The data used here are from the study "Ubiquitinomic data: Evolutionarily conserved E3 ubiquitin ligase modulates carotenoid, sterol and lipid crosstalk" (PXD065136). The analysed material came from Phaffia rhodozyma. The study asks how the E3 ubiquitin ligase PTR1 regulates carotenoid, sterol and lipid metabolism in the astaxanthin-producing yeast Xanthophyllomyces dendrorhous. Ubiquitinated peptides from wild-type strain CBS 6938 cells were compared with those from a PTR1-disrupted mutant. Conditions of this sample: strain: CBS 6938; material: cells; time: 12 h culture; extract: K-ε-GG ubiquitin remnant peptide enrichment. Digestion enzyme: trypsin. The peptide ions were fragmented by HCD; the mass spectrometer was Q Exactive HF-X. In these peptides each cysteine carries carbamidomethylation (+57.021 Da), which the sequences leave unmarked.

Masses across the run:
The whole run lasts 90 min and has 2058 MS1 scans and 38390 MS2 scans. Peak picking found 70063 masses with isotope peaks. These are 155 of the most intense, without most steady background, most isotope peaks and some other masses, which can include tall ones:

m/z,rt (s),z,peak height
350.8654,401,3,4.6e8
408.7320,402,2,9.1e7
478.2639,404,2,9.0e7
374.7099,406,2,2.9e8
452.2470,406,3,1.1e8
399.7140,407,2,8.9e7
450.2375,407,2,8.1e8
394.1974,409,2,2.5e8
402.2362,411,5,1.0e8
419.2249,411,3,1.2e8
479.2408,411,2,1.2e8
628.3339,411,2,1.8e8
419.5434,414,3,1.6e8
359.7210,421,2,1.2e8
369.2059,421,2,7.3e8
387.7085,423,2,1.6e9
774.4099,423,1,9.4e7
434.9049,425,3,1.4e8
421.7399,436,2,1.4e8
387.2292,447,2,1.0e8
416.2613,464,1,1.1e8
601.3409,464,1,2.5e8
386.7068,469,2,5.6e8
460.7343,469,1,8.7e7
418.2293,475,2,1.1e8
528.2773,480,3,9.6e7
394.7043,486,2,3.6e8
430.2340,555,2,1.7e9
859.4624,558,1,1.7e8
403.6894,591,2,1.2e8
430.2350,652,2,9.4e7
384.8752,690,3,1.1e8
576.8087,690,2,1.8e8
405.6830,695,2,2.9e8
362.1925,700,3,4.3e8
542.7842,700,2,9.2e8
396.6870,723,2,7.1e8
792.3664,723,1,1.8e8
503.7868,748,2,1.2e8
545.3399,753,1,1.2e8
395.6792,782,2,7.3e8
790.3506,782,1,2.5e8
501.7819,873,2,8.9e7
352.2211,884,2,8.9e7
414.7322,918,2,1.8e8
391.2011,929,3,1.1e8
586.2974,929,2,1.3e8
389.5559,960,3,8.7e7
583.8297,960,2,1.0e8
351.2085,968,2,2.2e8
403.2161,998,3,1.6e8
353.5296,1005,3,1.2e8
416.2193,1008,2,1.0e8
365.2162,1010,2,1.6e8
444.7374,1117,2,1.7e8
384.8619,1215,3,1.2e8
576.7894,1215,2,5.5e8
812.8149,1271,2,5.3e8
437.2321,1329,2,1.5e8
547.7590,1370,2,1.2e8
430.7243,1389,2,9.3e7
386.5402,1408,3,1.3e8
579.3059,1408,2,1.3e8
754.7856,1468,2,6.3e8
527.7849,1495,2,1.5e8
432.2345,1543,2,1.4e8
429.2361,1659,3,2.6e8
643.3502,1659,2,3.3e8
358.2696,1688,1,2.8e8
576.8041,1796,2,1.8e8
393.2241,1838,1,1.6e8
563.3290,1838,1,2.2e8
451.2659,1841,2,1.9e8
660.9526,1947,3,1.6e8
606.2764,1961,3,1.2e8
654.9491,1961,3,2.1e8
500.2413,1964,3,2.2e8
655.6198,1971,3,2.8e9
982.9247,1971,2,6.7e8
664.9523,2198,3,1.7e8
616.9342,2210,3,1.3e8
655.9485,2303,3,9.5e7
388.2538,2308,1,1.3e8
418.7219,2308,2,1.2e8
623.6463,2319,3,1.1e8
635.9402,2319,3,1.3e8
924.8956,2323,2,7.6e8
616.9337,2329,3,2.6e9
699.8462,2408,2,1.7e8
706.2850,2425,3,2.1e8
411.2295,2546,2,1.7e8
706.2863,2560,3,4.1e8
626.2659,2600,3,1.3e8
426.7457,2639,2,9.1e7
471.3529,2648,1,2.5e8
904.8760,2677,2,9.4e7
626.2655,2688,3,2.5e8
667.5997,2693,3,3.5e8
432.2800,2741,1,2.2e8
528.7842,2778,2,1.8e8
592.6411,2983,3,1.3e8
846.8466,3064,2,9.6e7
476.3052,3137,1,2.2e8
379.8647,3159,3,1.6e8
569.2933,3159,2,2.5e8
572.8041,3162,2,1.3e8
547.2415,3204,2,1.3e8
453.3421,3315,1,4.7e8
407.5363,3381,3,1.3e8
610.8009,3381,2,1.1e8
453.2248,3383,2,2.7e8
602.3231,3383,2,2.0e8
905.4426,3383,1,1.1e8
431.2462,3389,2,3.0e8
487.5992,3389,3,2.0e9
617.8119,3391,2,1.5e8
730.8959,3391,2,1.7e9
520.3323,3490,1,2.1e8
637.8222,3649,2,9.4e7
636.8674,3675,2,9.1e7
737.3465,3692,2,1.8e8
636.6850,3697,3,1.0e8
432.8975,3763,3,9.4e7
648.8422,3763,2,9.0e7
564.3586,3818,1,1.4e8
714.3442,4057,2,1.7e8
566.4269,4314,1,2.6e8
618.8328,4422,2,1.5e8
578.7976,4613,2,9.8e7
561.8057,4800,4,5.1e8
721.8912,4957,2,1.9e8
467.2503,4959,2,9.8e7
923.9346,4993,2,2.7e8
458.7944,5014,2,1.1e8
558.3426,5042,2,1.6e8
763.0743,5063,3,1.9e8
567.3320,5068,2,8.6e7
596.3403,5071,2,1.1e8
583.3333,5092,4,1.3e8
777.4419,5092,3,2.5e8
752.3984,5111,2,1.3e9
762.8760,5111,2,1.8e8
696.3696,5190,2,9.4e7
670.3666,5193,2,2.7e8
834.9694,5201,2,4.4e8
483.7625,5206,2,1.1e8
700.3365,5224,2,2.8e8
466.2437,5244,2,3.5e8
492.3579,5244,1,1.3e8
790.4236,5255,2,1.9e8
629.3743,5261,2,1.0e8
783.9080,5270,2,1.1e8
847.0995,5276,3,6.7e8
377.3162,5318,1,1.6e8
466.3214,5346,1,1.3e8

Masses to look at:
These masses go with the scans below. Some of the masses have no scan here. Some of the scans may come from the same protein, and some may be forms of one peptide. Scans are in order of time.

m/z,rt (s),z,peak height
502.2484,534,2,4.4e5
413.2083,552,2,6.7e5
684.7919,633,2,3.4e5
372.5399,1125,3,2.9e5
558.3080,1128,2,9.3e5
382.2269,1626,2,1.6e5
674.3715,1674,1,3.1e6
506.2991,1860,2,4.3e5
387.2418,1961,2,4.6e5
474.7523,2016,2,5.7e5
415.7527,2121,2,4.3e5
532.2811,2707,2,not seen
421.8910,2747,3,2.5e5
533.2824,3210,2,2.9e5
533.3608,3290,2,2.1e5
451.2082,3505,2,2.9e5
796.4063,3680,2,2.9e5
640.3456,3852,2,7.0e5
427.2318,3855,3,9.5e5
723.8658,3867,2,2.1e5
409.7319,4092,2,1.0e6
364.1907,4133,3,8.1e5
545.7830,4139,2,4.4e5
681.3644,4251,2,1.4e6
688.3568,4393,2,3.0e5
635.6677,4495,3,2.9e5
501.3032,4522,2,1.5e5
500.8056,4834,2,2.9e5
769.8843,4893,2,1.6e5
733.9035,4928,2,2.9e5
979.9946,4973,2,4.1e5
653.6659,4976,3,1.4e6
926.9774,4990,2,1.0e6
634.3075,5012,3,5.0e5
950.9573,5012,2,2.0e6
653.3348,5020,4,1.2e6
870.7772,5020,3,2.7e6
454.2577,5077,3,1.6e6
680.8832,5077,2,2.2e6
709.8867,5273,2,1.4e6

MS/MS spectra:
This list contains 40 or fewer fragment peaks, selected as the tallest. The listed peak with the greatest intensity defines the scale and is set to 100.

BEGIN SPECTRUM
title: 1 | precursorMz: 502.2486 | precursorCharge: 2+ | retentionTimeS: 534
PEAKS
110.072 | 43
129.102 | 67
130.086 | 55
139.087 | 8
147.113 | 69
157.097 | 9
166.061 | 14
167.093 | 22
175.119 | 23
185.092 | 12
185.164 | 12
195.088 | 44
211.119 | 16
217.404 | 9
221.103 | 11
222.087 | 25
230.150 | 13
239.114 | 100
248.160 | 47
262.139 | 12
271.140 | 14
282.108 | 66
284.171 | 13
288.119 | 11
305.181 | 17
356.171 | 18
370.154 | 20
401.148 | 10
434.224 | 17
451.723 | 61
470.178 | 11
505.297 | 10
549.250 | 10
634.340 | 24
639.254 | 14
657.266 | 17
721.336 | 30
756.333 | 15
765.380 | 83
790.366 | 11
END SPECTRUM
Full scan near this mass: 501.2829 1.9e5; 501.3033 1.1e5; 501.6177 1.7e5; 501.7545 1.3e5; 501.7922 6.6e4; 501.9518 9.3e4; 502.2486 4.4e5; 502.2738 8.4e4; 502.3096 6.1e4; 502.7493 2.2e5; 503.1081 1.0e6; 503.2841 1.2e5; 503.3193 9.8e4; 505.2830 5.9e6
Matches: {"THMESAVTK": "very high"}
Peaks accounted for: 147.113 -> y1, 248.160 -> y2, 505.297 -> y5, 634.340 -> y6, 765.380 -> y7, 451.723 -> y8²⁺, 239.114 -> b2, 370.154 -> b3, 657.266 -> b6, 756.333 -> b7, 129.102 -> y1-H2O, 130.086 -> y1-NH3, 230.150 -> y2-H2O, 221.103 -> b2-H2O, 639.254 -> b6-H2O, 211.119 -> a2, 288.119 -> int. ESA, 110.072 -> imm. H

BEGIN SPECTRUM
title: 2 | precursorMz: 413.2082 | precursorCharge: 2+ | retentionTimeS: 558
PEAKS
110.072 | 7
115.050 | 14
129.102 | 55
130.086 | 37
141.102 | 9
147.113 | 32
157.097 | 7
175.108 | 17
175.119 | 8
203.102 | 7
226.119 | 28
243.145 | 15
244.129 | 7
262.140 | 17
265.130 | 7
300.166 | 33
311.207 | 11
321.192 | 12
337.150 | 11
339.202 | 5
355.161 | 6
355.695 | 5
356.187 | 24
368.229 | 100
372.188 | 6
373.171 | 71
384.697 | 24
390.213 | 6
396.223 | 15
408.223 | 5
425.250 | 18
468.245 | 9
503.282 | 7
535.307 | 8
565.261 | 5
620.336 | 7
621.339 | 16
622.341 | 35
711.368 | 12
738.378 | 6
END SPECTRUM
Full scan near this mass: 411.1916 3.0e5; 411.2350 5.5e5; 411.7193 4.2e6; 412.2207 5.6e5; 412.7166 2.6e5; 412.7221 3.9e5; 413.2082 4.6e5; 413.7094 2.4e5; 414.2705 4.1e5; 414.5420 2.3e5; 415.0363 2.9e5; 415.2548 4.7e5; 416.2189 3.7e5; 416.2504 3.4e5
Matches: {"KDQYSGK": "high"}
Peaks accounted for: 147.113 -> y1, 244.129 -> b2, 372.188 -> b3, 129.102 -> y1-H2O, 130.086 -> y1-NH3, 565.261 -> y5-NH3, 226.119 -> b2-H2O, 355.161 -> b3-NH3

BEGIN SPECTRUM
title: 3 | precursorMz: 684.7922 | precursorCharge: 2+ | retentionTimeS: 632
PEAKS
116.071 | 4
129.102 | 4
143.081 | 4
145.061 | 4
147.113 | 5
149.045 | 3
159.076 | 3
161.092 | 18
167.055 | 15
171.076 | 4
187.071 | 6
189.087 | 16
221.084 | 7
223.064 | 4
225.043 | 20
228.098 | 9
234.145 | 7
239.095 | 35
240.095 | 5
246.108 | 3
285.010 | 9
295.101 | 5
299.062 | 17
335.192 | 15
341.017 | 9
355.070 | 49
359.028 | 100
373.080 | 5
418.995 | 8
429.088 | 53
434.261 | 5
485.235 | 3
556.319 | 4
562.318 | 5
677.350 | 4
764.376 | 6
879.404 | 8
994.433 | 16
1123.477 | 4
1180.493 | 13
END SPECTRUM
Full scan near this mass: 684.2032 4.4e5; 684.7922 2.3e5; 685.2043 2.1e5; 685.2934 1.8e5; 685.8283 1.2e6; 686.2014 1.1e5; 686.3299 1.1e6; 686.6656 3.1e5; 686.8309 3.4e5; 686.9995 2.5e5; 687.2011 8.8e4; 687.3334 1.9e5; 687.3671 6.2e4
Matches: {"TSGEDDSDQVTSK": "very high"}
Peaks accounted for: 147.113 -> y1, 234.145 -> y2, 335.192 -> y3, 434.261 -> y4, 562.318 -> y5, 677.350 -> y6, 764.376 -> y7, 879.404 -> y8, 994.433 -> y9, 1123.477 -> y10, 1180.493 -> y11, 189.087 -> b2, 246.108 -> b3, 129.102 -> y1-H2O, 171.076 -> b2-H2O, 228.098 -> b3-H2O, 161.092 -> a2

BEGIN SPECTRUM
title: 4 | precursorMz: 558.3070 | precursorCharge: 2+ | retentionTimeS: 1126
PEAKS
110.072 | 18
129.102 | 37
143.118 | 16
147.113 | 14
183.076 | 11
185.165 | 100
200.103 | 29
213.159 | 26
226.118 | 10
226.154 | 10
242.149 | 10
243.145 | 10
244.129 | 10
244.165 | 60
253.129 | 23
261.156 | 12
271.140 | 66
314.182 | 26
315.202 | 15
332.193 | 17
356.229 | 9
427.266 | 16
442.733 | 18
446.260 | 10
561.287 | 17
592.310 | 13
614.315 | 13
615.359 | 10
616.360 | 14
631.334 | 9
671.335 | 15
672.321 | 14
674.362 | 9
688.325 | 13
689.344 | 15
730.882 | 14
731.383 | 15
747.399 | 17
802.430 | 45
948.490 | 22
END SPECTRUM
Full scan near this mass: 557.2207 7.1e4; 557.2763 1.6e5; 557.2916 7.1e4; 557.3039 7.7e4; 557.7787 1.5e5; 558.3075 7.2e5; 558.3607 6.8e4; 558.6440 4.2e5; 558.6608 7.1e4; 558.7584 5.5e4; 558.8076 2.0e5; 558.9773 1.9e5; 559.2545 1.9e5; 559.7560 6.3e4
Matches: {"K(gg)AAGAGKWGR": "high"}
Peaks accounted for: 674.362 -> y6, 731.383 -> y7, 442.733 -> b8²⁺

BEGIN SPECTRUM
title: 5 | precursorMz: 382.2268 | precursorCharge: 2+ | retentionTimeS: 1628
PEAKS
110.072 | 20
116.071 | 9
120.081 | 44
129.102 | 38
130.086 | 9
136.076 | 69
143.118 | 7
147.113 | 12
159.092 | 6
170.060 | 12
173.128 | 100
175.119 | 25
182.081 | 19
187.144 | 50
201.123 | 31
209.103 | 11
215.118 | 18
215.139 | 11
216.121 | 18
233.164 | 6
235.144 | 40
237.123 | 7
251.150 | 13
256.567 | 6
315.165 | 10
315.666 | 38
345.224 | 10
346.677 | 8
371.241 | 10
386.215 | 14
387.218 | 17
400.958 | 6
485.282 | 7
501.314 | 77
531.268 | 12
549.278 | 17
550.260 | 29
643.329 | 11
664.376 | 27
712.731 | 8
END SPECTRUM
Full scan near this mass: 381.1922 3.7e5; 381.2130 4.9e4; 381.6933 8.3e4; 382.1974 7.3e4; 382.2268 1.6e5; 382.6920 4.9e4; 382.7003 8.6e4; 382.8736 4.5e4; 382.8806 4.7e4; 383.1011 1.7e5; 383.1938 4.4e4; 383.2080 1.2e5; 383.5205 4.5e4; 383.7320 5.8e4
Matches: {"VYGVVAR": "high"}
Peaks accounted for: 175.119 -> y1, 345.224 -> y3, 501.314 -> y5, 664.376 -> y6, 235.144 -> a2, 136.076 -> imm. Y

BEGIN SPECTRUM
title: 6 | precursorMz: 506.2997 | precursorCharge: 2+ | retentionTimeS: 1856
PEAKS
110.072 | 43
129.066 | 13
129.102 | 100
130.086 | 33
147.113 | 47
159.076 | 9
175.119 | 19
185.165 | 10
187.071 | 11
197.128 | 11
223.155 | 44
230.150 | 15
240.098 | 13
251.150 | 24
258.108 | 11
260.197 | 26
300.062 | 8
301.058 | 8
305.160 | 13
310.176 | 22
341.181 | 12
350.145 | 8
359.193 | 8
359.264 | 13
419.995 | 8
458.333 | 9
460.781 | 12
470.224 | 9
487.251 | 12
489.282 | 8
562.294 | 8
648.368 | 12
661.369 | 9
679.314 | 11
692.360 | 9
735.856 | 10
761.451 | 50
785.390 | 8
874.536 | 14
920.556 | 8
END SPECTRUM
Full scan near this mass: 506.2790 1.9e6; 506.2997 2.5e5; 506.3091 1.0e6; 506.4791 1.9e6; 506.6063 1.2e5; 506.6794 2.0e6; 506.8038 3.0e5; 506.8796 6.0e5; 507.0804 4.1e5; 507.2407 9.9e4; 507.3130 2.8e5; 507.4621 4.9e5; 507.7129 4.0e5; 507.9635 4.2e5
Matches: {"HIISTATLR": "moderate"}
Peaks accounted for: 175.119 -> y1, 648.368 -> y6, 761.451 -> y7, 874.536 -> y8, 251.150 -> b2, 223.155 -> a2, 110.072 -> imm. H

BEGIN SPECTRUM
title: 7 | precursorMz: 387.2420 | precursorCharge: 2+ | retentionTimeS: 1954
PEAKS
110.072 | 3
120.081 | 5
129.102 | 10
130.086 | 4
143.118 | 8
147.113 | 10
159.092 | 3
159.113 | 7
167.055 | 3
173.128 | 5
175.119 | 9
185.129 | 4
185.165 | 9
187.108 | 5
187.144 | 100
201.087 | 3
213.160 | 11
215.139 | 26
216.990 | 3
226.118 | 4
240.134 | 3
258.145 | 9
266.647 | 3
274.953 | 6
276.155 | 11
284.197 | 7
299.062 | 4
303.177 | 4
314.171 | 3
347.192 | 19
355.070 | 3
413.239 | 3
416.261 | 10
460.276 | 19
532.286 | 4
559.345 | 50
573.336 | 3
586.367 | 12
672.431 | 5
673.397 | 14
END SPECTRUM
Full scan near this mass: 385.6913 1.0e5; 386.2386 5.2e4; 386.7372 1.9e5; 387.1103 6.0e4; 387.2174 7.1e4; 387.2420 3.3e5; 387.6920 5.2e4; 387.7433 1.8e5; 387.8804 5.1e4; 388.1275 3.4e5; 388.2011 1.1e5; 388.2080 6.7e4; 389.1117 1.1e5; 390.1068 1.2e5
Matches: {"TLVLAEK": "very high"}
Peaks accounted for: 147.113 -> y1, 276.155 -> y2, 347.192 -> y3, 460.276 -> y4, 559.345 -> y5, 672.431 -> y6, 215.139 -> b2, 129.102 -> y1-H2O, 130.086 -> y1-NH3, 258.145 -> y2-H2O, 187.144 -> a2, 185.129 -> int. LA, 185.165 -> int. LV-CO, 201.087 -> int. AE, 213.160 -> int. LV, 284.197 -> int. VLA, 314.171 -> int. LAE, 413.239 -> int. VLAE

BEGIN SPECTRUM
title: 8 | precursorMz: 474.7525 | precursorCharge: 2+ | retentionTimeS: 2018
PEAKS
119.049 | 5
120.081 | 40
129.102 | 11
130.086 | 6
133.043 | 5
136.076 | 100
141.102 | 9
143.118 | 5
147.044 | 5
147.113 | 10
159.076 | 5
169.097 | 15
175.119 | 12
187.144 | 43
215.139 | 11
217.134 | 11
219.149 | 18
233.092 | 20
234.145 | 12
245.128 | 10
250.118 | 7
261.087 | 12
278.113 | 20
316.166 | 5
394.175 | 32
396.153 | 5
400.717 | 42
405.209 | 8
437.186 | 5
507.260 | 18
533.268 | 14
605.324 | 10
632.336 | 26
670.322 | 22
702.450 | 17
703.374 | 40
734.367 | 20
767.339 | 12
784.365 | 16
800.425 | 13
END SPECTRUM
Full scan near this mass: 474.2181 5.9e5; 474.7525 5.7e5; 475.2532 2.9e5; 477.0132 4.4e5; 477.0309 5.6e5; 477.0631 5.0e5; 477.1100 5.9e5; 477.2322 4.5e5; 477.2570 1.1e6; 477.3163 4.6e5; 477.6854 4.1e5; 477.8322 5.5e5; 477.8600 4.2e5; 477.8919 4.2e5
Matches: {"FPAVQTER at M+1": "high", "TLESITER": "very low"}
Fragments explained for the leading candidate: 175.119 -> y1, 405.209 -> y3, 533.268 -> y4, 632.336 -> y5, 703.374 -> y6, 800.425 -> y7, 400.717 -> y7²⁺, 245.128 -> b2, 316.166 -> b3, 217.134 -> a2, 120.081 -> imm. F
Likely co-fragmented peptide: YNYLCSK (2+), giving 147.113 -> y1, 234.145 -> y2, 278.113 -> b2, 394.175 -> y3, 507.260 -> y4, 670.322 -> y5, 784.365 -> y6

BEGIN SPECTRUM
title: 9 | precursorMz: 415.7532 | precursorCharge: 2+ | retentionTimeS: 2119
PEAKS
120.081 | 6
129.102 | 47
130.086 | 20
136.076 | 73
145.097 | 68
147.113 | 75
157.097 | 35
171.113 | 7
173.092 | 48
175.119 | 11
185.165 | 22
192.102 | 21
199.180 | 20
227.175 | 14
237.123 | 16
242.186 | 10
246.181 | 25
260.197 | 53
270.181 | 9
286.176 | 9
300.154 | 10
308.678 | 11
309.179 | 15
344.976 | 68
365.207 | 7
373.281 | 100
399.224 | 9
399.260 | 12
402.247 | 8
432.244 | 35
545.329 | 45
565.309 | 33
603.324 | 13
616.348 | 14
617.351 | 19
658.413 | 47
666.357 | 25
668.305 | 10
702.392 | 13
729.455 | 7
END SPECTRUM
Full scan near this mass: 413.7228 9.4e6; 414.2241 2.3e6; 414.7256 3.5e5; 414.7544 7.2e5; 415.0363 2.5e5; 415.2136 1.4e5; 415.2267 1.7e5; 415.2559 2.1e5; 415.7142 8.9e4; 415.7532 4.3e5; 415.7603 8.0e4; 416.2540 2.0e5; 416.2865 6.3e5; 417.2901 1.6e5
Matches: {"TAIIGEVK": "very high"}
Peaks accounted for: 147.113 -> y1, 246.181 -> y2, 432.244 -> y4, 545.329 -> y5, 658.413 -> y6, 729.455 -> y7, 173.092 -> b2, 286.176 -> b3, 399.260 -> b4, 129.102 -> y1-H2O, 130.086 -> y1-NH3, 145.097 -> a2, 300.154 -> int. IGE, 399.224 -> int. IGEV

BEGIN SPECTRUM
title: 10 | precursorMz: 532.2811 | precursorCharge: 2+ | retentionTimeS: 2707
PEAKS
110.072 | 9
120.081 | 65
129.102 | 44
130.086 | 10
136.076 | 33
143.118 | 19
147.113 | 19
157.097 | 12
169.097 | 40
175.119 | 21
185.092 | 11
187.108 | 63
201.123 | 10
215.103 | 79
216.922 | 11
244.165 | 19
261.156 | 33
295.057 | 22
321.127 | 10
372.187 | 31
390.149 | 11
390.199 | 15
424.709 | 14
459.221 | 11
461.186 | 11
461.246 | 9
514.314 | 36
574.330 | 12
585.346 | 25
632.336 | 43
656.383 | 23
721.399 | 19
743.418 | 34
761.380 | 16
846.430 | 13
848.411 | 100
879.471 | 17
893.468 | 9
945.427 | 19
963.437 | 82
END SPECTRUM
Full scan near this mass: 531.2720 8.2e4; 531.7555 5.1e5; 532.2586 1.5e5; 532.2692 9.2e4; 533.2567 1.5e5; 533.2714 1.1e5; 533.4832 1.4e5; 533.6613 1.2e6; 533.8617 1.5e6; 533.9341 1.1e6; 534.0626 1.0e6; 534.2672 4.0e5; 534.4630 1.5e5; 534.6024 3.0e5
Matches: {"SPSAFLSAQR": "very high"}
Peaks accounted for: 175.119 -> y1, 461.246 -> y4, 574.330 -> y5, 721.399 -> y6, 879.471 -> y8, 185.092 -> b2, 761.380 -> b8, 157.097 -> a2, 120.081 -> imm. F

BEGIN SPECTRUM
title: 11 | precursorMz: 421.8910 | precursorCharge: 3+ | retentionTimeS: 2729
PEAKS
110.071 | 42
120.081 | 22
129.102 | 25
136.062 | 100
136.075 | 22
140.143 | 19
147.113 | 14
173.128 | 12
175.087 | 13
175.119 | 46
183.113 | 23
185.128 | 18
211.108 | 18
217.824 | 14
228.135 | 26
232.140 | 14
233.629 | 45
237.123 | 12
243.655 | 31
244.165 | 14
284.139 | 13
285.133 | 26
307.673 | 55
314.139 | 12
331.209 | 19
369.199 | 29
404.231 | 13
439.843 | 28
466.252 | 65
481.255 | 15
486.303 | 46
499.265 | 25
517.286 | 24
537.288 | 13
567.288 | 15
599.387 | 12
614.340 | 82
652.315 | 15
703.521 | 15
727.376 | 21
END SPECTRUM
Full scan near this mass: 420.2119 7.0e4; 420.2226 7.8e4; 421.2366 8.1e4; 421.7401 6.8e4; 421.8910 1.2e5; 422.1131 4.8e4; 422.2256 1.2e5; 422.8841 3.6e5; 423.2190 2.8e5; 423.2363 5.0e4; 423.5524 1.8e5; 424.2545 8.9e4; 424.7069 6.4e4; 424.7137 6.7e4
Matches: {"HFTLLDAPGHR": "very high"}
Peaks accounted for: 175.119 -> y1, 369.199 -> y3, 466.252 -> y4, 233.629 -> y4²⁺, 537.288 -> y5, 652.315 -> y6, 285.133 -> b2, 499.265 -> b4, 727.376 -> b6, 481.255 -> b4-H2O, 110.071 -> imm. H, 120.081 -> imm. F

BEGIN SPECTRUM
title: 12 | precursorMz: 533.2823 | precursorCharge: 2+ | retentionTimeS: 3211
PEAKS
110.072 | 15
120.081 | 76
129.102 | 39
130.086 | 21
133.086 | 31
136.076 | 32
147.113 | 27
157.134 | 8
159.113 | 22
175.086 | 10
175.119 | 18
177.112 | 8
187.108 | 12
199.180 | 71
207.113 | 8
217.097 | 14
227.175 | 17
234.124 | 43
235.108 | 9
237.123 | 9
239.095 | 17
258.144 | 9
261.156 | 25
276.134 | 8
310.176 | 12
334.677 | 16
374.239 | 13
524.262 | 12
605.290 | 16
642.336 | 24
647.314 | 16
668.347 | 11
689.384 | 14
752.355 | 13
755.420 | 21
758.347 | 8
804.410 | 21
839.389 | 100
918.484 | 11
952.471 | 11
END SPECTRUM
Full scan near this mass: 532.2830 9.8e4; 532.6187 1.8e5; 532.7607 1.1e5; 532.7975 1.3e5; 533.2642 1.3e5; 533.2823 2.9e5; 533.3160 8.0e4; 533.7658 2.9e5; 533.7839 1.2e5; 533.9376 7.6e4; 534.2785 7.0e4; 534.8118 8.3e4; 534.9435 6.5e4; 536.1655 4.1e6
Matches: {"IISFAETER": "very high"}
Peaks accounted for: 175.119 -> y1, 605.290 -> y5, 752.355 -> y6, 839.389 -> y7, 952.471 -> y8, 227.175 -> b2, 199.180 -> a2, 120.081 -> imm. F

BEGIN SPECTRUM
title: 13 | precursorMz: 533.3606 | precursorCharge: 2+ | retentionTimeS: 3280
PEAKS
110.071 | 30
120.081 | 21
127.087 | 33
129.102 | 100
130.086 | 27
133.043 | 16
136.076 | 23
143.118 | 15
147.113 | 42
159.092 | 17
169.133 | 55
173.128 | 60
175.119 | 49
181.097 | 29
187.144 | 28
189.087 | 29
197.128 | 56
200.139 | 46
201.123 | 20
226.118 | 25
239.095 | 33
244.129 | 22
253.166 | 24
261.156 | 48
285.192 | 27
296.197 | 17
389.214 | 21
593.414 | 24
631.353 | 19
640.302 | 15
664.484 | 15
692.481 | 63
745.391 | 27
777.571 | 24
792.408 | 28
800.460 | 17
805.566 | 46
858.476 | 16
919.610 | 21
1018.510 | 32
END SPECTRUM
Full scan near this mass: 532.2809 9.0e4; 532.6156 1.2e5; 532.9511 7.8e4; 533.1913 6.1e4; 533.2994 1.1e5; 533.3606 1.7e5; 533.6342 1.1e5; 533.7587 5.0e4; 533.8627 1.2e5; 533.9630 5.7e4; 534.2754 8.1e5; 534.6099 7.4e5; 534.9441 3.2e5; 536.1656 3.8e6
Matches: {"LRPILVINK": "very high"}
Peaks accounted for: 147.113 -> y1, 261.156 -> y2, 593.414 -> b5, 692.481 -> b6, 805.566 -> b7, 919.610 -> b8, 129.102 -> y1-H2O, 130.086 -> y1-NH3, 244.129 -> y2-NH3, 253.166 -> b2-NH3, 664.484 -> a6, 777.571 -> a7

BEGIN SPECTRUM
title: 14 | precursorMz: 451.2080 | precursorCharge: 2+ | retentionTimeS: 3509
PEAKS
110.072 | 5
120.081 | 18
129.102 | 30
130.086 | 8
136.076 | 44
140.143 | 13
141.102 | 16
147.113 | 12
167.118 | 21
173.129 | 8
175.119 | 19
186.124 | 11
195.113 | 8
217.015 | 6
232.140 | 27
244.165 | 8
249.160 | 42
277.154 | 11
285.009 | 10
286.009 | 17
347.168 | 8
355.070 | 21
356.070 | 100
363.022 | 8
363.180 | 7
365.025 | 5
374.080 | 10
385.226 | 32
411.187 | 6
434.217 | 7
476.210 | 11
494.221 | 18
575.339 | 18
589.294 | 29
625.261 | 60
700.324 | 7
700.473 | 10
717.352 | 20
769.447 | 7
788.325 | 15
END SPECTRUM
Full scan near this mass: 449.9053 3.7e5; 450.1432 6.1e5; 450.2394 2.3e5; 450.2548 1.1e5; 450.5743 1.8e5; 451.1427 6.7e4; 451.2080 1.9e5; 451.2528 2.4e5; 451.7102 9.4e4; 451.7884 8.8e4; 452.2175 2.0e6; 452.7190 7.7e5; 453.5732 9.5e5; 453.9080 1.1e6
Matches: {"LYMMMGR": "very high"}
Peaks accounted for: 175.119 -> y1, 232.140 -> y2, 363.180 -> y3, 494.221 -> y4, 625.261 -> y5, 788.325 -> y6, 277.154 -> b2, 476.210 -> y4-H2O, 249.160 -> a2, 136.076 -> imm. Y

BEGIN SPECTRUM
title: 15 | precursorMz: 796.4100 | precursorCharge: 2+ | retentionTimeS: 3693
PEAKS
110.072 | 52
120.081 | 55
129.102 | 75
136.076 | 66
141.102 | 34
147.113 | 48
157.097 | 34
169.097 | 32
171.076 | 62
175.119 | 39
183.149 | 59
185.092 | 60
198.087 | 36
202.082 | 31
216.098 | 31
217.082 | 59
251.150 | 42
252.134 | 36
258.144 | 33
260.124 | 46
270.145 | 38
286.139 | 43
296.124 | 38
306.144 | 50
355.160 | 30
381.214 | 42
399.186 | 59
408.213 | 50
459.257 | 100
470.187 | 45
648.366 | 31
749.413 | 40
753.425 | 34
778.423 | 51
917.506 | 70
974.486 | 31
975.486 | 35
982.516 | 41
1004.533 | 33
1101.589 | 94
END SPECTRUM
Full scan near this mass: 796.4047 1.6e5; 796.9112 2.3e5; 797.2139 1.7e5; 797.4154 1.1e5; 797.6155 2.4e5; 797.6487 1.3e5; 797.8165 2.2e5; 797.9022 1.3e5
Matches: {"SNASHLVNLSSTFSK": "low"}
Peaks accounted for: 147.113 -> y1, 381.214 -> y3, 982.516 -> y9, 202.082 -> b2, 129.102 -> y1-H2O, 110.072 -> imm. H, 120.081 -> imm. F

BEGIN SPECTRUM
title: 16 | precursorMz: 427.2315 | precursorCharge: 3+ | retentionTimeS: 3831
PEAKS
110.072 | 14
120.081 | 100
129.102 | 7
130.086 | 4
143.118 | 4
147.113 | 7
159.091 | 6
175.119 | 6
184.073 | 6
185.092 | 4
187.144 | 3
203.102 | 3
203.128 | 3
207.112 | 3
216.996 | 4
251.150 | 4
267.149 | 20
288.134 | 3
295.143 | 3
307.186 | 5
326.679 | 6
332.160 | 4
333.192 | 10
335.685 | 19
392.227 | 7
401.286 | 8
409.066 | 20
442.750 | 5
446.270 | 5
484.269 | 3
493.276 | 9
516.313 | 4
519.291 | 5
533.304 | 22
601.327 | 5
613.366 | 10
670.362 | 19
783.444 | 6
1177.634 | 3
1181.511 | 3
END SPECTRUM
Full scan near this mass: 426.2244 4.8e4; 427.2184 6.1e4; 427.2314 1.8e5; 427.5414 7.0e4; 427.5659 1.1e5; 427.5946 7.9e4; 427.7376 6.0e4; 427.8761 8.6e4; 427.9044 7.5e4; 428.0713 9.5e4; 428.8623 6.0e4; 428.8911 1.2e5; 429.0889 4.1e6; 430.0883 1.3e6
Matches: {"FFTTLHSALSR": "very high"}
Peaks accounted for: 175.119 -> y1, 446.270 -> y4, 533.304 -> y5, 670.362 -> y6, 335.685 -> y6²⁺, 783.444 -> y7, 392.227 -> y7²⁺, 442.750 -> y8²⁺, 493.276 -> y9²⁺, 295.143 -> b2, 326.679 -> y6-H2O²⁺, 484.269 -> y9-H2O²⁺, 267.149 -> a2, 185.092 -> int. TT-H2O, 203.102 -> int. TT, 251.150 -> int. LH, 110.072 -> imm. H, 120.081 -> imm. F

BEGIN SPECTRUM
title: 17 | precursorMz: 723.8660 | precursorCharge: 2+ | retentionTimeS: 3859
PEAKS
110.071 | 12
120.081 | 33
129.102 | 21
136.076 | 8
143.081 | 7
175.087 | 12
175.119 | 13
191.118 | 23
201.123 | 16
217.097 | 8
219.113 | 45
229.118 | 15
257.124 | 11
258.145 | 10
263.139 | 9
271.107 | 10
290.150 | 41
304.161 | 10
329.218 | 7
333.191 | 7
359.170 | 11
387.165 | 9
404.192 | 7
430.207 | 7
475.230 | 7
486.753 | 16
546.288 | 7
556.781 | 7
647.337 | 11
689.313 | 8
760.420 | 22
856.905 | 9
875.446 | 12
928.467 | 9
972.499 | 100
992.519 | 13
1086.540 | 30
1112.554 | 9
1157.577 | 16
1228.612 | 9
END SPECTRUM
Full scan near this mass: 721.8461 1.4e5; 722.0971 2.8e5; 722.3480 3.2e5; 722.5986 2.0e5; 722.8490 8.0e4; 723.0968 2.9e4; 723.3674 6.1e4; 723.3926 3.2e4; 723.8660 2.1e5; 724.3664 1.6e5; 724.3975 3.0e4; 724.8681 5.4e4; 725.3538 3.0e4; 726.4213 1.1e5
Matches: {"FAAANPDLTLEER": "very high"}
Peaks accounted for: 175.119 -> y1, 304.161 -> y2, 546.288 -> y4, 647.337 -> y5, 760.420 -> y6, 875.446 -> y7, 972.499 -> y8, 486.753 -> y8²⁺, 1086.540 -> y9, 1157.577 -> y10, 1228.612 -> y11, 219.113 -> b2, 290.150 -> b3, 475.230 -> b5, 191.118 -> a2, 143.081 -> int. AA, 201.123 -> int. DL-CO, 229.118 -> int. DL, 257.124 -> int. AAN, 120.081 -> imm. F

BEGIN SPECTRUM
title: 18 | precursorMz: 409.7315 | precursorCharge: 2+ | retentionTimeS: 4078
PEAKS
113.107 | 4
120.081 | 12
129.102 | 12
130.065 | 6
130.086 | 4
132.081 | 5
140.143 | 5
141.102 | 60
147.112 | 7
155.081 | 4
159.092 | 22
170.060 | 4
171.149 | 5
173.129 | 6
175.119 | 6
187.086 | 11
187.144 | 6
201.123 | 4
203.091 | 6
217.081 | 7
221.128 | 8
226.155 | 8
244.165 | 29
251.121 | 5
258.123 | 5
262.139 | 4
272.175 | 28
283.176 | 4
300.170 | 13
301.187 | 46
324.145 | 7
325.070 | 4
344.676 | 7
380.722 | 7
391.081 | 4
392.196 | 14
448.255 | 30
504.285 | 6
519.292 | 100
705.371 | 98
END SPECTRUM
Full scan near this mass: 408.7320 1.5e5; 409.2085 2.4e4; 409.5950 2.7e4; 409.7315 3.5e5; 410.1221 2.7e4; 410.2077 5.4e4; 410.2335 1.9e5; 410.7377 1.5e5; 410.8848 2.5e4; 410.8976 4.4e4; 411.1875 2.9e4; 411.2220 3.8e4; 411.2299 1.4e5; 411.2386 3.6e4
Matches: {"IWAFGPK": "very high"}
Peaks accounted for: 147.112 -> y1, 244.165 -> y2, 301.187 -> y3, 448.255 -> y4, 519.292 -> y5, 705.371 -> y6, 300.170 -> b2, 129.102 -> y1-H2O, 130.086 -> y1-NH3, 226.155 -> y2-H2O, 283.176 -> y3-H2O, 344.676 -> y6-NH3²⁺, 272.175 -> a2, 155.081 -> int. GP, 258.123 -> int. WA, 120.081 -> imm. F, 159.092 -> imm. W

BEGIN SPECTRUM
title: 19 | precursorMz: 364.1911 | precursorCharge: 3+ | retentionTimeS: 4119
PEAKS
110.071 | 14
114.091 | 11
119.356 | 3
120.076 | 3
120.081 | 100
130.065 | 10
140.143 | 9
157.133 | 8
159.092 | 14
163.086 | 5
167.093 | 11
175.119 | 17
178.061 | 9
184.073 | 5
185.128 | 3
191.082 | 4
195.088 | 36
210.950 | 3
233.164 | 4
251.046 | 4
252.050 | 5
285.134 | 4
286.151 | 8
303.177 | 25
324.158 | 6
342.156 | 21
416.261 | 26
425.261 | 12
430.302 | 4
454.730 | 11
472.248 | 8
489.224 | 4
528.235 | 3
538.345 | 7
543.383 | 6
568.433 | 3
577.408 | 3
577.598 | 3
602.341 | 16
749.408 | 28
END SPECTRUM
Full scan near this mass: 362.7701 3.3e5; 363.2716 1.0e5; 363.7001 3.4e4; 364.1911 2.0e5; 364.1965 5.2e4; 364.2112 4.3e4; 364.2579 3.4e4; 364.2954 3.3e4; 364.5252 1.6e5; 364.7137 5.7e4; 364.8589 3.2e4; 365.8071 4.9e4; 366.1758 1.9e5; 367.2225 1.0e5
Matches: {"FGHFWLQR": "very high"}
Peaks accounted for: 175.119 -> y1, 303.177 -> y2, 416.261 -> y3, 602.341 -> y4, 749.408 -> y5, 472.248 -> y7²⁺, 342.156 -> b3, 489.224 -> b4, 286.151 -> y2-NH3, 167.093 -> int. GH-CO, 195.088 -> int. GH, 285.134 -> int. HF, 528.235 -> int. GHFW, 110.071 -> imm. H, 120.081 -> imm. F, 159.092 -> imm. W

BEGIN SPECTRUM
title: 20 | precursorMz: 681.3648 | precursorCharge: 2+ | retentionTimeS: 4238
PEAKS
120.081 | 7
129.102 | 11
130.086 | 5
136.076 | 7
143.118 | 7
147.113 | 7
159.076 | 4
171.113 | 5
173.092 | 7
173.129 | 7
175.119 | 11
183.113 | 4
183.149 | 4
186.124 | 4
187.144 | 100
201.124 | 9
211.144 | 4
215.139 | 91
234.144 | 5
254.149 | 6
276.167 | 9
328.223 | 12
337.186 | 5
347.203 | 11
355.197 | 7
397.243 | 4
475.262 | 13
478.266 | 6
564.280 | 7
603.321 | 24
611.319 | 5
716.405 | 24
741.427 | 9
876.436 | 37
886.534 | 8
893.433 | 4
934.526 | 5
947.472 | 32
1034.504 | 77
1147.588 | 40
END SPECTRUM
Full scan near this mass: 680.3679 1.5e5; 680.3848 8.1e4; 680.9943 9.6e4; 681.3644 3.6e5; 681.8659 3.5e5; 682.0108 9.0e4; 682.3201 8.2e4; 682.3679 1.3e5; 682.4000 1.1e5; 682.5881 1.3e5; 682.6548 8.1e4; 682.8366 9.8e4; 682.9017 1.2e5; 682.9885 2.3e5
Matches: {"TLLSACLQQATR": "very high"}
Peaks accounted for: 175.119 -> y1, 276.167 -> y2, 347.203 -> y3, 475.262 -> y4, 603.321 -> y5, 716.405 -> y6, 876.436 -> y7, 947.472 -> y8, 1034.504 -> y9, 1147.588 -> y10, 215.139 -> b2, 328.223 -> b3, 397.243 -> b4-H2O, 187.144 -> a2, 159.076 -> int. SA, 173.092 -> int. AT, 173.129 -> int. LS-CO, 183.113 -> int. LS-H2O, 201.124 -> int. LS

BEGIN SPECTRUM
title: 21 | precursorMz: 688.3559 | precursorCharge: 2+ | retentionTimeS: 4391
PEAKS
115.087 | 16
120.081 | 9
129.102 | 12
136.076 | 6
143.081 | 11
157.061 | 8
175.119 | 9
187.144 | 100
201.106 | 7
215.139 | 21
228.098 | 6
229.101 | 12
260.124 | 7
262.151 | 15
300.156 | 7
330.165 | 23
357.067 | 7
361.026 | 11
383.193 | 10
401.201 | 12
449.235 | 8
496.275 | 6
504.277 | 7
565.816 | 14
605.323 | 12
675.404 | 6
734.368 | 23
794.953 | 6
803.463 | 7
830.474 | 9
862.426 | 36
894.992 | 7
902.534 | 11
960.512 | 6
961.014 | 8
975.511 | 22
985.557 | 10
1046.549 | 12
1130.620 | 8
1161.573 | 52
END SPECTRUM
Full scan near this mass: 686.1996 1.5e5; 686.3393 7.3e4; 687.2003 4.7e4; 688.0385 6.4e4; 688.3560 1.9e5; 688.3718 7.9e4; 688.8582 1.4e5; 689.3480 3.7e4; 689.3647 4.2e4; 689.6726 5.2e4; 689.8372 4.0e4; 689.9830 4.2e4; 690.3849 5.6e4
Matches: {"TIDALQETLESR": "very high"}
Peaks accounted for: 175.119 -> y1, 262.151 -> y2, 504.277 -> y4, 605.323 -> y5, 734.368 -> y6, 862.426 -> y7, 975.511 -> y8, 1046.549 -> y9, 1161.573 -> y10, 215.139 -> b2, 330.165 -> b3, 401.201 -> b4, 383.193 -> b4-H2O, 496.275 -> b5-H2O, 187.144 -> a2, 300.156 -> int. IDA

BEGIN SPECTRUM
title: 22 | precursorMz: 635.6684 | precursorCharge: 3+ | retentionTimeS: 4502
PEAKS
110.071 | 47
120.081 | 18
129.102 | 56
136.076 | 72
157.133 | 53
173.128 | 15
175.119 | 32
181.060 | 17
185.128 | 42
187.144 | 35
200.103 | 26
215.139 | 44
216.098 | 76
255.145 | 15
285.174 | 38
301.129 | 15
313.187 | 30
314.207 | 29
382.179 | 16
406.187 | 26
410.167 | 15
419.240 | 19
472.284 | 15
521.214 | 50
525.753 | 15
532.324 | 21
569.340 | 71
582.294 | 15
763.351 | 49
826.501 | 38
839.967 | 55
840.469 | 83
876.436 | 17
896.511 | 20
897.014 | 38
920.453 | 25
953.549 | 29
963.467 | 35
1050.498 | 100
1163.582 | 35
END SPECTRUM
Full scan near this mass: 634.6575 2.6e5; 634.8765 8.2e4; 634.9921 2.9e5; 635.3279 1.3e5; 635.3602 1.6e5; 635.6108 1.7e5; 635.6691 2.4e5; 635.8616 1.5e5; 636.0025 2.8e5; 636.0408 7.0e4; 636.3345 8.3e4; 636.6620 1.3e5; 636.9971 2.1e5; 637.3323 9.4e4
Matches: {"LAQATGSLISSIK(gg)DACR": "very high"}
Peaks accounted for: 175.119 -> y1, 406.187 -> y3, 521.214 -> y4, 763.351 -> y5, 382.179 -> y5²⁺, 876.436 -> y6, 963.467 -> y7, 1050.498 -> y8, 525.753 -> y8²⁺, 1163.582 -> y9, 582.294 -> y9²⁺, 185.128 -> b2, 313.187 -> b3, 157.133 -> a2, 314.207 -> int. SLI

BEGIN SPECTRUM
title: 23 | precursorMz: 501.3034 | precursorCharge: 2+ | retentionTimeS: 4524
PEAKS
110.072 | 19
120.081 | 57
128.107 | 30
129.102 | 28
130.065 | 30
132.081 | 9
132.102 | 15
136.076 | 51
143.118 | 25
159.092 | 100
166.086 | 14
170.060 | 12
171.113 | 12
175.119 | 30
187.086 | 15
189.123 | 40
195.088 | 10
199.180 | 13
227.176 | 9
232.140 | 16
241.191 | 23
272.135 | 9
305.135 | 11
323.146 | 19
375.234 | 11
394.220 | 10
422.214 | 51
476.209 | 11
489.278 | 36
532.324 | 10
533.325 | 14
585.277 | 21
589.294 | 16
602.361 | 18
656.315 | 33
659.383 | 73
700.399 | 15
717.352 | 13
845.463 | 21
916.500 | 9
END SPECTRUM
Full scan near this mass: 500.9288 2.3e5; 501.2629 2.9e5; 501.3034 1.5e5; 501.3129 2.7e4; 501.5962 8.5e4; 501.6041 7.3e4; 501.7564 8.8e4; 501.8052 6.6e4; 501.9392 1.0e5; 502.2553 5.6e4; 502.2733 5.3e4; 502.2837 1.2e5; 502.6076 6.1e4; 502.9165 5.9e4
Matches: {"K(gg)ALVSSLGL": "moderate"}
Peaks accounted for: 132.102 -> y1, 189.123 -> y2, 700.399 -> b6, 171.113 -> y2-H2O
Likely co-fragmented peptide: HGQVYAWGLNSLR (3+), giving 175.119 -> y1, 195.088 -> b2, 323.146 -> b3, 375.234 -> y3, 422.214 -> b4, 489.278 -> y4, 585.277 -> b5, 602.361 -> y5, 656.315 -> b6, 659.383 -> y6, 845.463 -> y7, 916.500 -> y8

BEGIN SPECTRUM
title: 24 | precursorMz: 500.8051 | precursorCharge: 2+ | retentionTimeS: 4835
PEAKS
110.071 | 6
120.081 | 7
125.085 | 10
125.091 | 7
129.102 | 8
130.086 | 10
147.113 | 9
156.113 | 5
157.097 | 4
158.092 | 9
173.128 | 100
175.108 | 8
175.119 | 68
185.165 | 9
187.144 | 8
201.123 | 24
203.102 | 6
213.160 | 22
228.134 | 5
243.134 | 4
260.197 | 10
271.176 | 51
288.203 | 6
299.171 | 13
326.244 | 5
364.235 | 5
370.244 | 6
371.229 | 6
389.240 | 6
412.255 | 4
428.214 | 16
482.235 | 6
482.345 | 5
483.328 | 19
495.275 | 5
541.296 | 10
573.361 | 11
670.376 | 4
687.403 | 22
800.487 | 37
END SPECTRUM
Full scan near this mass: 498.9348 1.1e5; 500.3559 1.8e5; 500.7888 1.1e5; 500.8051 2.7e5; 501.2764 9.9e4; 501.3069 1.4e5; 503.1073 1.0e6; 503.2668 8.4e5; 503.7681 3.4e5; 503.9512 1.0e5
Matches: {"SIINALEIK": "high"}
Peaks accounted for: 147.113 -> y1, 260.197 -> y2, 389.240 -> y3, 573.361 -> y5, 687.403 -> y6, 800.487 -> y7, 201.123 -> b2, 129.102 -> y1-H2O, 130.086 -> y1-NH3, 371.229 -> y3-H2O, 670.376 -> y6-NH3, 173.128 -> a2, 228.134 -> int. IN, 243.134 -> int. LE, 299.171 -> int. INA, 412.255 -> int. IINA, 428.214 -> int. NALE

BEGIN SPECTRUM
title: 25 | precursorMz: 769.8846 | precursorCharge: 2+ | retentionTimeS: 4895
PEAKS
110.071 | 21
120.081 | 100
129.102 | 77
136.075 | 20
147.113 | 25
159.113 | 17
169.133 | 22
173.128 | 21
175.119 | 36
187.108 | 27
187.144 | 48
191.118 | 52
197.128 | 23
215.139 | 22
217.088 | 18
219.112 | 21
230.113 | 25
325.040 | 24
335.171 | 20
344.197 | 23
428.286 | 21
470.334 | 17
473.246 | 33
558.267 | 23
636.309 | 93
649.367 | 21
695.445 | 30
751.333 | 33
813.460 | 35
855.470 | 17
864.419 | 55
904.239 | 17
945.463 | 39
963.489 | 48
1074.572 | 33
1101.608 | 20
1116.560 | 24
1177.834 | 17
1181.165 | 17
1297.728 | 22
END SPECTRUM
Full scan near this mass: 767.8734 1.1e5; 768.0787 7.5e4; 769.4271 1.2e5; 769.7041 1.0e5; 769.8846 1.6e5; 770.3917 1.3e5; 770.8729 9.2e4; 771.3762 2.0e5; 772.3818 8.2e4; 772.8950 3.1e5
Matches: {"SGFGGGLVIDYPNSR": "high"}
Peaks accounted for: 175.119 -> y1, 473.246 -> y4, 636.309 -> y5, 751.333 -> y6, 864.419 -> y7, 963.489 -> y8, 1116.560 -> y10-NH3, 558.267 -> b7-H2O, 120.081 -> imm. F, 136.075 -> imm. Y

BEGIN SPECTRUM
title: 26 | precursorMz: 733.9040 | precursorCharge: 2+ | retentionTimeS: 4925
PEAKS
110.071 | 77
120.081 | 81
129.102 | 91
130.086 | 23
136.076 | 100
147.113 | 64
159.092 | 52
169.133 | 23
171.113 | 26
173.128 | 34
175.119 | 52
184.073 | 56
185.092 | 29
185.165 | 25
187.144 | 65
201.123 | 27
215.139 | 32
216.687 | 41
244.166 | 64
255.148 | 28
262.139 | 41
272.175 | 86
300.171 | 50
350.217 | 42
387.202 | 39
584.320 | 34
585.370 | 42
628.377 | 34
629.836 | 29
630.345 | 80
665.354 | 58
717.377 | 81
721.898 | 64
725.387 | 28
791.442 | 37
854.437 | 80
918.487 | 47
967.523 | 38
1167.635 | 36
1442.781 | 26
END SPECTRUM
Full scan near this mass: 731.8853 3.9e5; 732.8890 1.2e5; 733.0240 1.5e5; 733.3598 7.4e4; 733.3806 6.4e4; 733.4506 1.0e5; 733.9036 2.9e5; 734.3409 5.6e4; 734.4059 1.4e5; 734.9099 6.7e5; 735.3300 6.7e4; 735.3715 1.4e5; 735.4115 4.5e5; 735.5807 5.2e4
Matches: {"WLSLLHSPSALDK": "very high"}
Peaks accounted for: 147.113 -> y1, 262.139 -> y2, 630.345 -> y6, 717.377 -> y7, 854.437 -> y8, 967.523 -> y9, 1167.635 -> y11, 584.320 -> y11²⁺, 300.171 -> b2, 387.202 -> b3, 129.102 -> y1-H2O, 130.086 -> y1-NH3, 272.175 -> a2, 725.387 -> prec-NH3²⁺, 173.128 -> int. LS-CO, 185.092 -> int. SP, 201.123 -> int. LS, 110.071 -> imm. H, 159.092 -> imm. W

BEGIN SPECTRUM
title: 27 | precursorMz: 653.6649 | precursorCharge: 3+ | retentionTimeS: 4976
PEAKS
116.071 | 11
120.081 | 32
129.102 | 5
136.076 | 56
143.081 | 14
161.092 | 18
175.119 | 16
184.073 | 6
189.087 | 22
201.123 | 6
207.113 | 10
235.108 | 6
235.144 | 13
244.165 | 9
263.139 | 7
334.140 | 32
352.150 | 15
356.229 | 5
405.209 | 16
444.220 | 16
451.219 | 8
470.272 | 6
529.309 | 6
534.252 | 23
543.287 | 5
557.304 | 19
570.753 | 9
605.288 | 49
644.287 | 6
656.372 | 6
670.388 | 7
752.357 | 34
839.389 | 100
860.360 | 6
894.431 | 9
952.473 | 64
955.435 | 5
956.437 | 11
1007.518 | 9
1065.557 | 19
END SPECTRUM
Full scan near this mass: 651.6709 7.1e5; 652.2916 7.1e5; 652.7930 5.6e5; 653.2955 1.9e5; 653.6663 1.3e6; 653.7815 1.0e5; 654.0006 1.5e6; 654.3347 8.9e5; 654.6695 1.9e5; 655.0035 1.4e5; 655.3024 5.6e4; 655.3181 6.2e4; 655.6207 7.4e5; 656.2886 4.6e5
Against scan 12, this peptide measures about 893.42 Da heavier. Recurring here: that scan's y1, y5, y6, y7 and y8.
Matches: {"STYVSNK(gg)IISFAETER": "very high"}
Peaks accounted for: 175.119 -> y1, 405.209 -> y3, 534.252 -> y4, 605.288 -> y5, 752.357 -> y6, 839.389 -> y7, 952.473 -> y8, 1065.557 -> y9, 189.087 -> b2, 352.150 -> b3, 451.219 -> b4, 894.431 -> b7, 1007.518 -> b8, 334.140 -> b3-H2O, 161.092 -> a2, 201.123 -> int. IS, 207.113 -> int. SF-CO, 235.108 -> int. SF, 235.144 -> int. YV-CO, 263.139 -> int. YV, 356.229 -> int. K(gg)I, 444.220 -> int. SNK(gg), 470.272 -> int. NK(gg)I, 543.287 -> int. VSNK(gg), 557.304 -> int. SNK(gg)I, 120.081 -> imm. F, 136.076 -> imm. Y

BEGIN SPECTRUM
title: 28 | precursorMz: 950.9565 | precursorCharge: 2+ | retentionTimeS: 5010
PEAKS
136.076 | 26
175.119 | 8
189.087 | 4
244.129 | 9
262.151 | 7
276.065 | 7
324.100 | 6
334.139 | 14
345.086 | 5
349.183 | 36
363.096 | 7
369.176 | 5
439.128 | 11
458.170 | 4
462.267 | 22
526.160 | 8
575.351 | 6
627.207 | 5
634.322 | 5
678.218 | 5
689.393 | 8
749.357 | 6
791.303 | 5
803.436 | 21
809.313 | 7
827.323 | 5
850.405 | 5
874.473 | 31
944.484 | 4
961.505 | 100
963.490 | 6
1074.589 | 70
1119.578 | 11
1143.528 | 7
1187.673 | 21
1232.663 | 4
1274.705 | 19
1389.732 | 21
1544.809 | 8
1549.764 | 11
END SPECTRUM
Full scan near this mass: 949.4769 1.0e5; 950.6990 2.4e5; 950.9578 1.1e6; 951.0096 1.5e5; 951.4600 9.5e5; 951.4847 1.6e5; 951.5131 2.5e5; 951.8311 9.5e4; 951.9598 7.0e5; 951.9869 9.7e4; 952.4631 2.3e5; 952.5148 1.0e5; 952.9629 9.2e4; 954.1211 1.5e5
Matches: {"TSYCDSLLSANNIISSR": "very high"}
Peaks accounted for: 175.119 -> y1, 262.151 -> y2, 349.183 -> y3, 462.267 -> y4, 575.351 -> y5, 689.393 -> y6, 803.436 -> y7, 874.473 -> y8, 961.505 -> y9, 1074.589 -> y10, 1187.673 -> y11, 1274.705 -> y12, 1389.732 -> y13, 1549.764 -> y14, 189.087 -> b2, 627.207 -> b5, 827.323 -> b7, 944.484 -> y9-NH3, 334.139 -> b3-H2O, 809.313 -> b7-H2O, 276.065 -> int. CD, 324.100 -> int. YC, 345.086 -> int. CDS-H2O, 363.096 -> int. CDS, 439.128 -> int. YCD, 526.160 -> int. SYCD, 136.076 -> imm. Y

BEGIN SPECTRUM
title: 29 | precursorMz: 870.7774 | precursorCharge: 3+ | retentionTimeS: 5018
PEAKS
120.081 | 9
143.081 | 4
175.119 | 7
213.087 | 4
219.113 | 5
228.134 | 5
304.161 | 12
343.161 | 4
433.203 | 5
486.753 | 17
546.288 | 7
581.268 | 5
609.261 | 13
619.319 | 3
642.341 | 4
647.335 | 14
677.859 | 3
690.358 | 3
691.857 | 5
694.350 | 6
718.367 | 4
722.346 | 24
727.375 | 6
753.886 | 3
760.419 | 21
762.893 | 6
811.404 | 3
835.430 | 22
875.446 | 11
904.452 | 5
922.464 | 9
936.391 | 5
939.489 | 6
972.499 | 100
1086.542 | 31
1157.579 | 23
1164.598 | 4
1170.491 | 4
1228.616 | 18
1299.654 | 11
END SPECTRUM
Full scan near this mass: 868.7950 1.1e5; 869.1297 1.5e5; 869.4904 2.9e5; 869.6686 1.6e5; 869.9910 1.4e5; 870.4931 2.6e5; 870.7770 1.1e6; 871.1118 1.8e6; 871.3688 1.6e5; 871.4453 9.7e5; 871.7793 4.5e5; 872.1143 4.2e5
Against scan 17, the neutral mass is about 1163.59 Da heavier. Shared peaks include that scan's y5, y6, y7, y8, y8²⁺, y9, y10 and y11.
Matches: {"LNDEHILSK(gg)FAAANPDLTLEER": "very high"}
Peaks accounted for: 175.119 -> y1, 304.161 -> y2, 433.203 -> y3, 546.288 -> y4, 647.335 -> y5, 760.419 -> y6, 875.446 -> y7, 972.499 -> y8, 486.753 -> y8²⁺, 1086.542 -> y9, 1157.579 -> y10, 1228.616 -> y11, 1299.654 -> y12, 228.134 -> b2, 343.161 -> b3, 609.261 -> b5, 722.346 -> b6, 835.430 -> b7, 922.464 -> b8, 1164.598 -> b9, 691.857 -> b11²⁺, 727.375 -> b12²⁺, 762.893 -> b13²⁺, 904.452 -> b8-H2O, 718.367 -> b12-H2O²⁺, 753.886 -> b13-H2O²⁺, 811.404 -> b14-NH3²⁺, 581.268 -> a5, 694.350 -> a6, 143.081 -> int. AA, 213.087 -> int. PD, 219.113 -> int. FA, 120.081 -> imm. F

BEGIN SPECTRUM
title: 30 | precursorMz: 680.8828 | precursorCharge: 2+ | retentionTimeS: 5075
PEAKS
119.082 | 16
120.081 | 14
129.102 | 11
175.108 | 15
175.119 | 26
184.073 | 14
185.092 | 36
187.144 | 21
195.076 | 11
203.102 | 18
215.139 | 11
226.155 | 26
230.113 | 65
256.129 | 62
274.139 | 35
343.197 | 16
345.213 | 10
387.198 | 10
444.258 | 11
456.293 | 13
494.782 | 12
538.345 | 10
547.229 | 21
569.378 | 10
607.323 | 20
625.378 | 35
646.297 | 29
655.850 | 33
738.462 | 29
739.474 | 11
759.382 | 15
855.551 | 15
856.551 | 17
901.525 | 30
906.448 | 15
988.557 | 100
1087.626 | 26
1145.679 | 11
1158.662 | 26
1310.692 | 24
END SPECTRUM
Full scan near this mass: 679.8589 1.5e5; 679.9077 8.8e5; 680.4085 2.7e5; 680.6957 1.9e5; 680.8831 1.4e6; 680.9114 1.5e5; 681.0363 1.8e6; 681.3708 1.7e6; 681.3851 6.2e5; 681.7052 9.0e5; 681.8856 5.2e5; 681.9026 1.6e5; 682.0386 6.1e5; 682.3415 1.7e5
Matches: {"TTAVSYISHLLR": "very high"}
Peaks accounted for: 175.119 -> y1, 538.345 -> y4, 625.378 -> y5, 738.462 -> y6, 901.525 -> y7, 988.557 -> y8, 494.782 -> y8²⁺, 1087.626 -> y9, 1158.662 -> y10, 203.102 -> b2, 274.139 -> b3, 185.092 -> b2-H2O, 256.129 -> b3-H2O, 175.108 -> a2
Likely co-fragmented peptide: TQIYPKPPPLFIVCPDR (3+), giving 230.113 -> b2, 343.197 -> b3, 387.198 -> y3, 547.229 -> y4, 646.297 -> y5, 759.382 -> y6, 906.448 -> y7, 1310.692 -> y11

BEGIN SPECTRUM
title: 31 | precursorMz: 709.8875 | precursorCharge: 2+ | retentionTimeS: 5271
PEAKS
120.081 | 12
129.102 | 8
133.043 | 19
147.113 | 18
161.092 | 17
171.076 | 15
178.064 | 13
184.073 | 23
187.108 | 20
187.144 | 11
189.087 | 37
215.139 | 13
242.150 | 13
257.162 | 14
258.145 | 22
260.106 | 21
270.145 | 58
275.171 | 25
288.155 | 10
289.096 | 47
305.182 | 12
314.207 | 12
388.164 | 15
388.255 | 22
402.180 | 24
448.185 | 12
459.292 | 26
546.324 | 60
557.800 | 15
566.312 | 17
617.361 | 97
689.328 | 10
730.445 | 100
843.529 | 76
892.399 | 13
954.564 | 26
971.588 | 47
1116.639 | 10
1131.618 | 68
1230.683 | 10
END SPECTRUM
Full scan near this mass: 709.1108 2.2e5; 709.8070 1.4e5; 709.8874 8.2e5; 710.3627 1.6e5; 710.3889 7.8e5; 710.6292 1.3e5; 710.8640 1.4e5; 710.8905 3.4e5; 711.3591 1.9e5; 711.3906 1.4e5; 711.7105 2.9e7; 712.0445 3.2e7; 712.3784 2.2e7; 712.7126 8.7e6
Matches: {"TSVCQLLASALQK": "very high"}
Peaks accounted for: 147.113 -> y1, 275.171 -> y2, 388.255 -> y3, 459.292 -> y4, 546.324 -> y5, 617.361 -> y6, 730.445 -> y7, 843.529 -> y8, 971.588 -> y9, 1131.618 -> y10, 566.312 -> y10²⁺, 1230.683 -> y11, 189.087 -> b2, 288.155 -> b3, 448.185 -> b4, 689.328 -> b6, 129.102 -> y1-H2O, 257.162 -> y2-H2O, 258.145 -> y2-NH3, 954.564 -> y9-NH3, 557.800 -> y10-NH3²⁺, 171.076 -> b2-H2O, 270.145 -> b3-H2O, 161.092 -> a2, 187.108 -> int. SV, 242.150 -> int. QL, 260.106 -> int. VC, 289.096 -> int. CQ, 388.164 -> int. VCQ, 402.180 -> int. CQL, 133.043 -> imm. C(cam)

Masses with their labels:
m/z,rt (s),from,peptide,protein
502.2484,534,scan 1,THMESAVTK,"Bud site selection protein 6, fungi (A0A0F7SPI0)"
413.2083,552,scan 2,KDQYSGK,Thioredoxin-like fold (A0A0F7SEX3)
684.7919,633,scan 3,TSGEDDSDQVTSK,Ribosome assembly protein 1 (A0A0F7SIE8)
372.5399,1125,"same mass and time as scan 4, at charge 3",K(gg)AAGAGKWGR,Midasin (A0A0F7SRI6)
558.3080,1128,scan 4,K(gg)AAGAGKWGR,Midasin (A0A0F7SRI6)
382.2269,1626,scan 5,VYGVVAR,Ribosome assembly protein 1 (A0A0F7SIE8)
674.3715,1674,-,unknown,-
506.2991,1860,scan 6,HIISTATLR (uncertain),"Midasin (A0A0F7SRI6), if the peptide is right"
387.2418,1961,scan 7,TLVLAEK,Midasin (A0A0F7SRI6)
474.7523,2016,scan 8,FPAVQTER at M+1,-
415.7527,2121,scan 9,TAIIGEVK,Elongation factor 1 alpha-like protein (A0A0F7SEC6)
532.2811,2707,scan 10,SPSAFLSAQR,"Bud site selection protein 6, fungi (A0A0F7SPI0)"
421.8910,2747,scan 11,HFTLLDAPGHR,Elongation factor 1 alpha-like protein (A0A0F7SEC6)
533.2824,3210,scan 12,IISFAETER,Acetyl CoA carboxylase (A0A0F7SL53)
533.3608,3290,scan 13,LRPILVINK,Ribosome assembly protein 1 (A0A0F7SIE8)
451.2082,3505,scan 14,LYMMMGR,Ribosome assembly protein 1 (A0A0F7SIE8)
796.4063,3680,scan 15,SNASHLVNLSSTFSK (only a guess),"Midasin (A0A0F7SRI6), if the peptide is right"
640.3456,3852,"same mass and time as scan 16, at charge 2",FFTTLHSALSR,Probable bud23-protein involved in bud-site selection (A0A0F7SSH3)
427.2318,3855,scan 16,FFTTLHSALSR,Probable bud23-protein involved in bud-site selection (A0A0F7SSH3)
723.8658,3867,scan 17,FAAANPDLTLEER,Acetyl CoA carboxylase (A0A0F7SL53)
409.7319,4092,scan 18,IWAFGPK,Ribosome assembly protein 1 (A0A0F7SIE8)
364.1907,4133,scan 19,FGHFWLQR,Midasin (A0A0F7SRI6)
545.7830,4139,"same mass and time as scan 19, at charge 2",FGHFWLQR,Midasin (A0A0F7SRI6)
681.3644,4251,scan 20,TLLSACLQQATR,Midasin (A0A0F7SRI6)
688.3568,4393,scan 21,TIDALQETLESR,Midasin (A0A0F7SRI6)
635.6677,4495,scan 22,LAQATGSLISSIK(gg)DACR,Ribosome assembly protein 1 (A0A0F7SIE8)
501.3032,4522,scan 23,K(gg)ALVSSLGL (uncertain),"Acetyl CoA carboxylase (A0A0F7SL53), if the peptide is right"
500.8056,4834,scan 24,SIINALEIK,Thioredoxin-like fold (A0A0F7SEX3)
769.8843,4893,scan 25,SGFGGGLVIDYPNSR,Probable bud23-protein involved in bud-site selection (A0A0F7SSH3)
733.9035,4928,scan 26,WLSLLHSPSALDK,Midasin (A0A0F7SRI6)
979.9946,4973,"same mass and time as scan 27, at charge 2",STYVSNK(gg)IISFAETER,Acetyl CoA carboxylase (A0A0F7SL53)
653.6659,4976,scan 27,STYVSNK(gg)IISFAETER,Acetyl CoA carboxylase (A0A0F7SL53)
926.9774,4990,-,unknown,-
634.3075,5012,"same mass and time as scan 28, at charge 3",TSYCDSLLSANNIISSR,Ribosome assembly protein 1 (A0A0F7SIE8)
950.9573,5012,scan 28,TSYCDSLLSANNIISSR,Ribosome assembly protein 1 (A0A0F7SIE8)
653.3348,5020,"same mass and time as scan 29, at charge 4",LNDEHILSK(gg)FAAANPDLTLEER,Acetyl CoA carboxylase (A0A0F7SL53)
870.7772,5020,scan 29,LNDEHILSK(gg)FAAANPDLTLEER,Acetyl CoA carboxylase (A0A0F7SL53)
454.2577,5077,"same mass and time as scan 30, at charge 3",TTAVSYISHLLR,Midasin (A0A0F7SRI6)
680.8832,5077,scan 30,TTAVSYISHLLR,Midasin (A0A0F7SRI6)
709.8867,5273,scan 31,TSVCQLLASALQK,Midasin (A0A0F7SRI6)

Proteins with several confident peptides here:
- Scans 1 and 10: 2 peptides of Bud site selection protein 6, fungi (A0A0F7SPI0, Phaffia rhodozyma). These scans cover residues 32-40 and 664-673 of its 1303 residues.
- Scans 2 and 24: 2 peptides of Thioredoxin-like fold (A0A0F7SEX3, Phaffia rhodozyma). These scans cover residues 64-72 and 145-151 of its 175 residues.
- Scans 3, 5, 13, 14, 18, 22 and 28: 7 peptides of Ribosome assembly protein 1 (A0A0F7SIE8, Phaffia rhodozyma). These scans cover residues 26-42, 143-151, 594-600, 806-818, 861-867, 978-994 and 1023-1029 of its 1728 residues.
- Scans 4, 7, 19, 20, 21, 26, 30 and 31: 8 peptides of Midasin (A0A0F7SRI6, Phaffia rhodozyma). These scans cover residues 743-754, 813-822, 1142-1149, 1494-1506, 1643-1649, 2076-2088, 4055-4066 and 4088-4099 of its 5241 residues. Scans 6 and 15 may belong here too.
- Scans 9 and 11: 2 peptides of Elongation factor 1 alpha-like protein (A0A0F7SEC6, Phaffia rhodozyma). These scans cover residues 63-70 and 158-168 of its 515 residues.
- Scans 12, 17, 27 and 29: 4 peptides of Acetyl CoA carboxylase (A0A0F7SL53, Phaffia rhodozyma). These scans cover residues 2112-2133 and 2171-2186 of its 2214 residues. Scan 23 may belong here too.
- Scans 16 and 25: 2 peptides of Probable bud23-protein involved in bud-site selection (A0A0F7SSH3, Phaffia rhodozyma). These scans cover residues 141-151 and 177-191 of its 295 residues.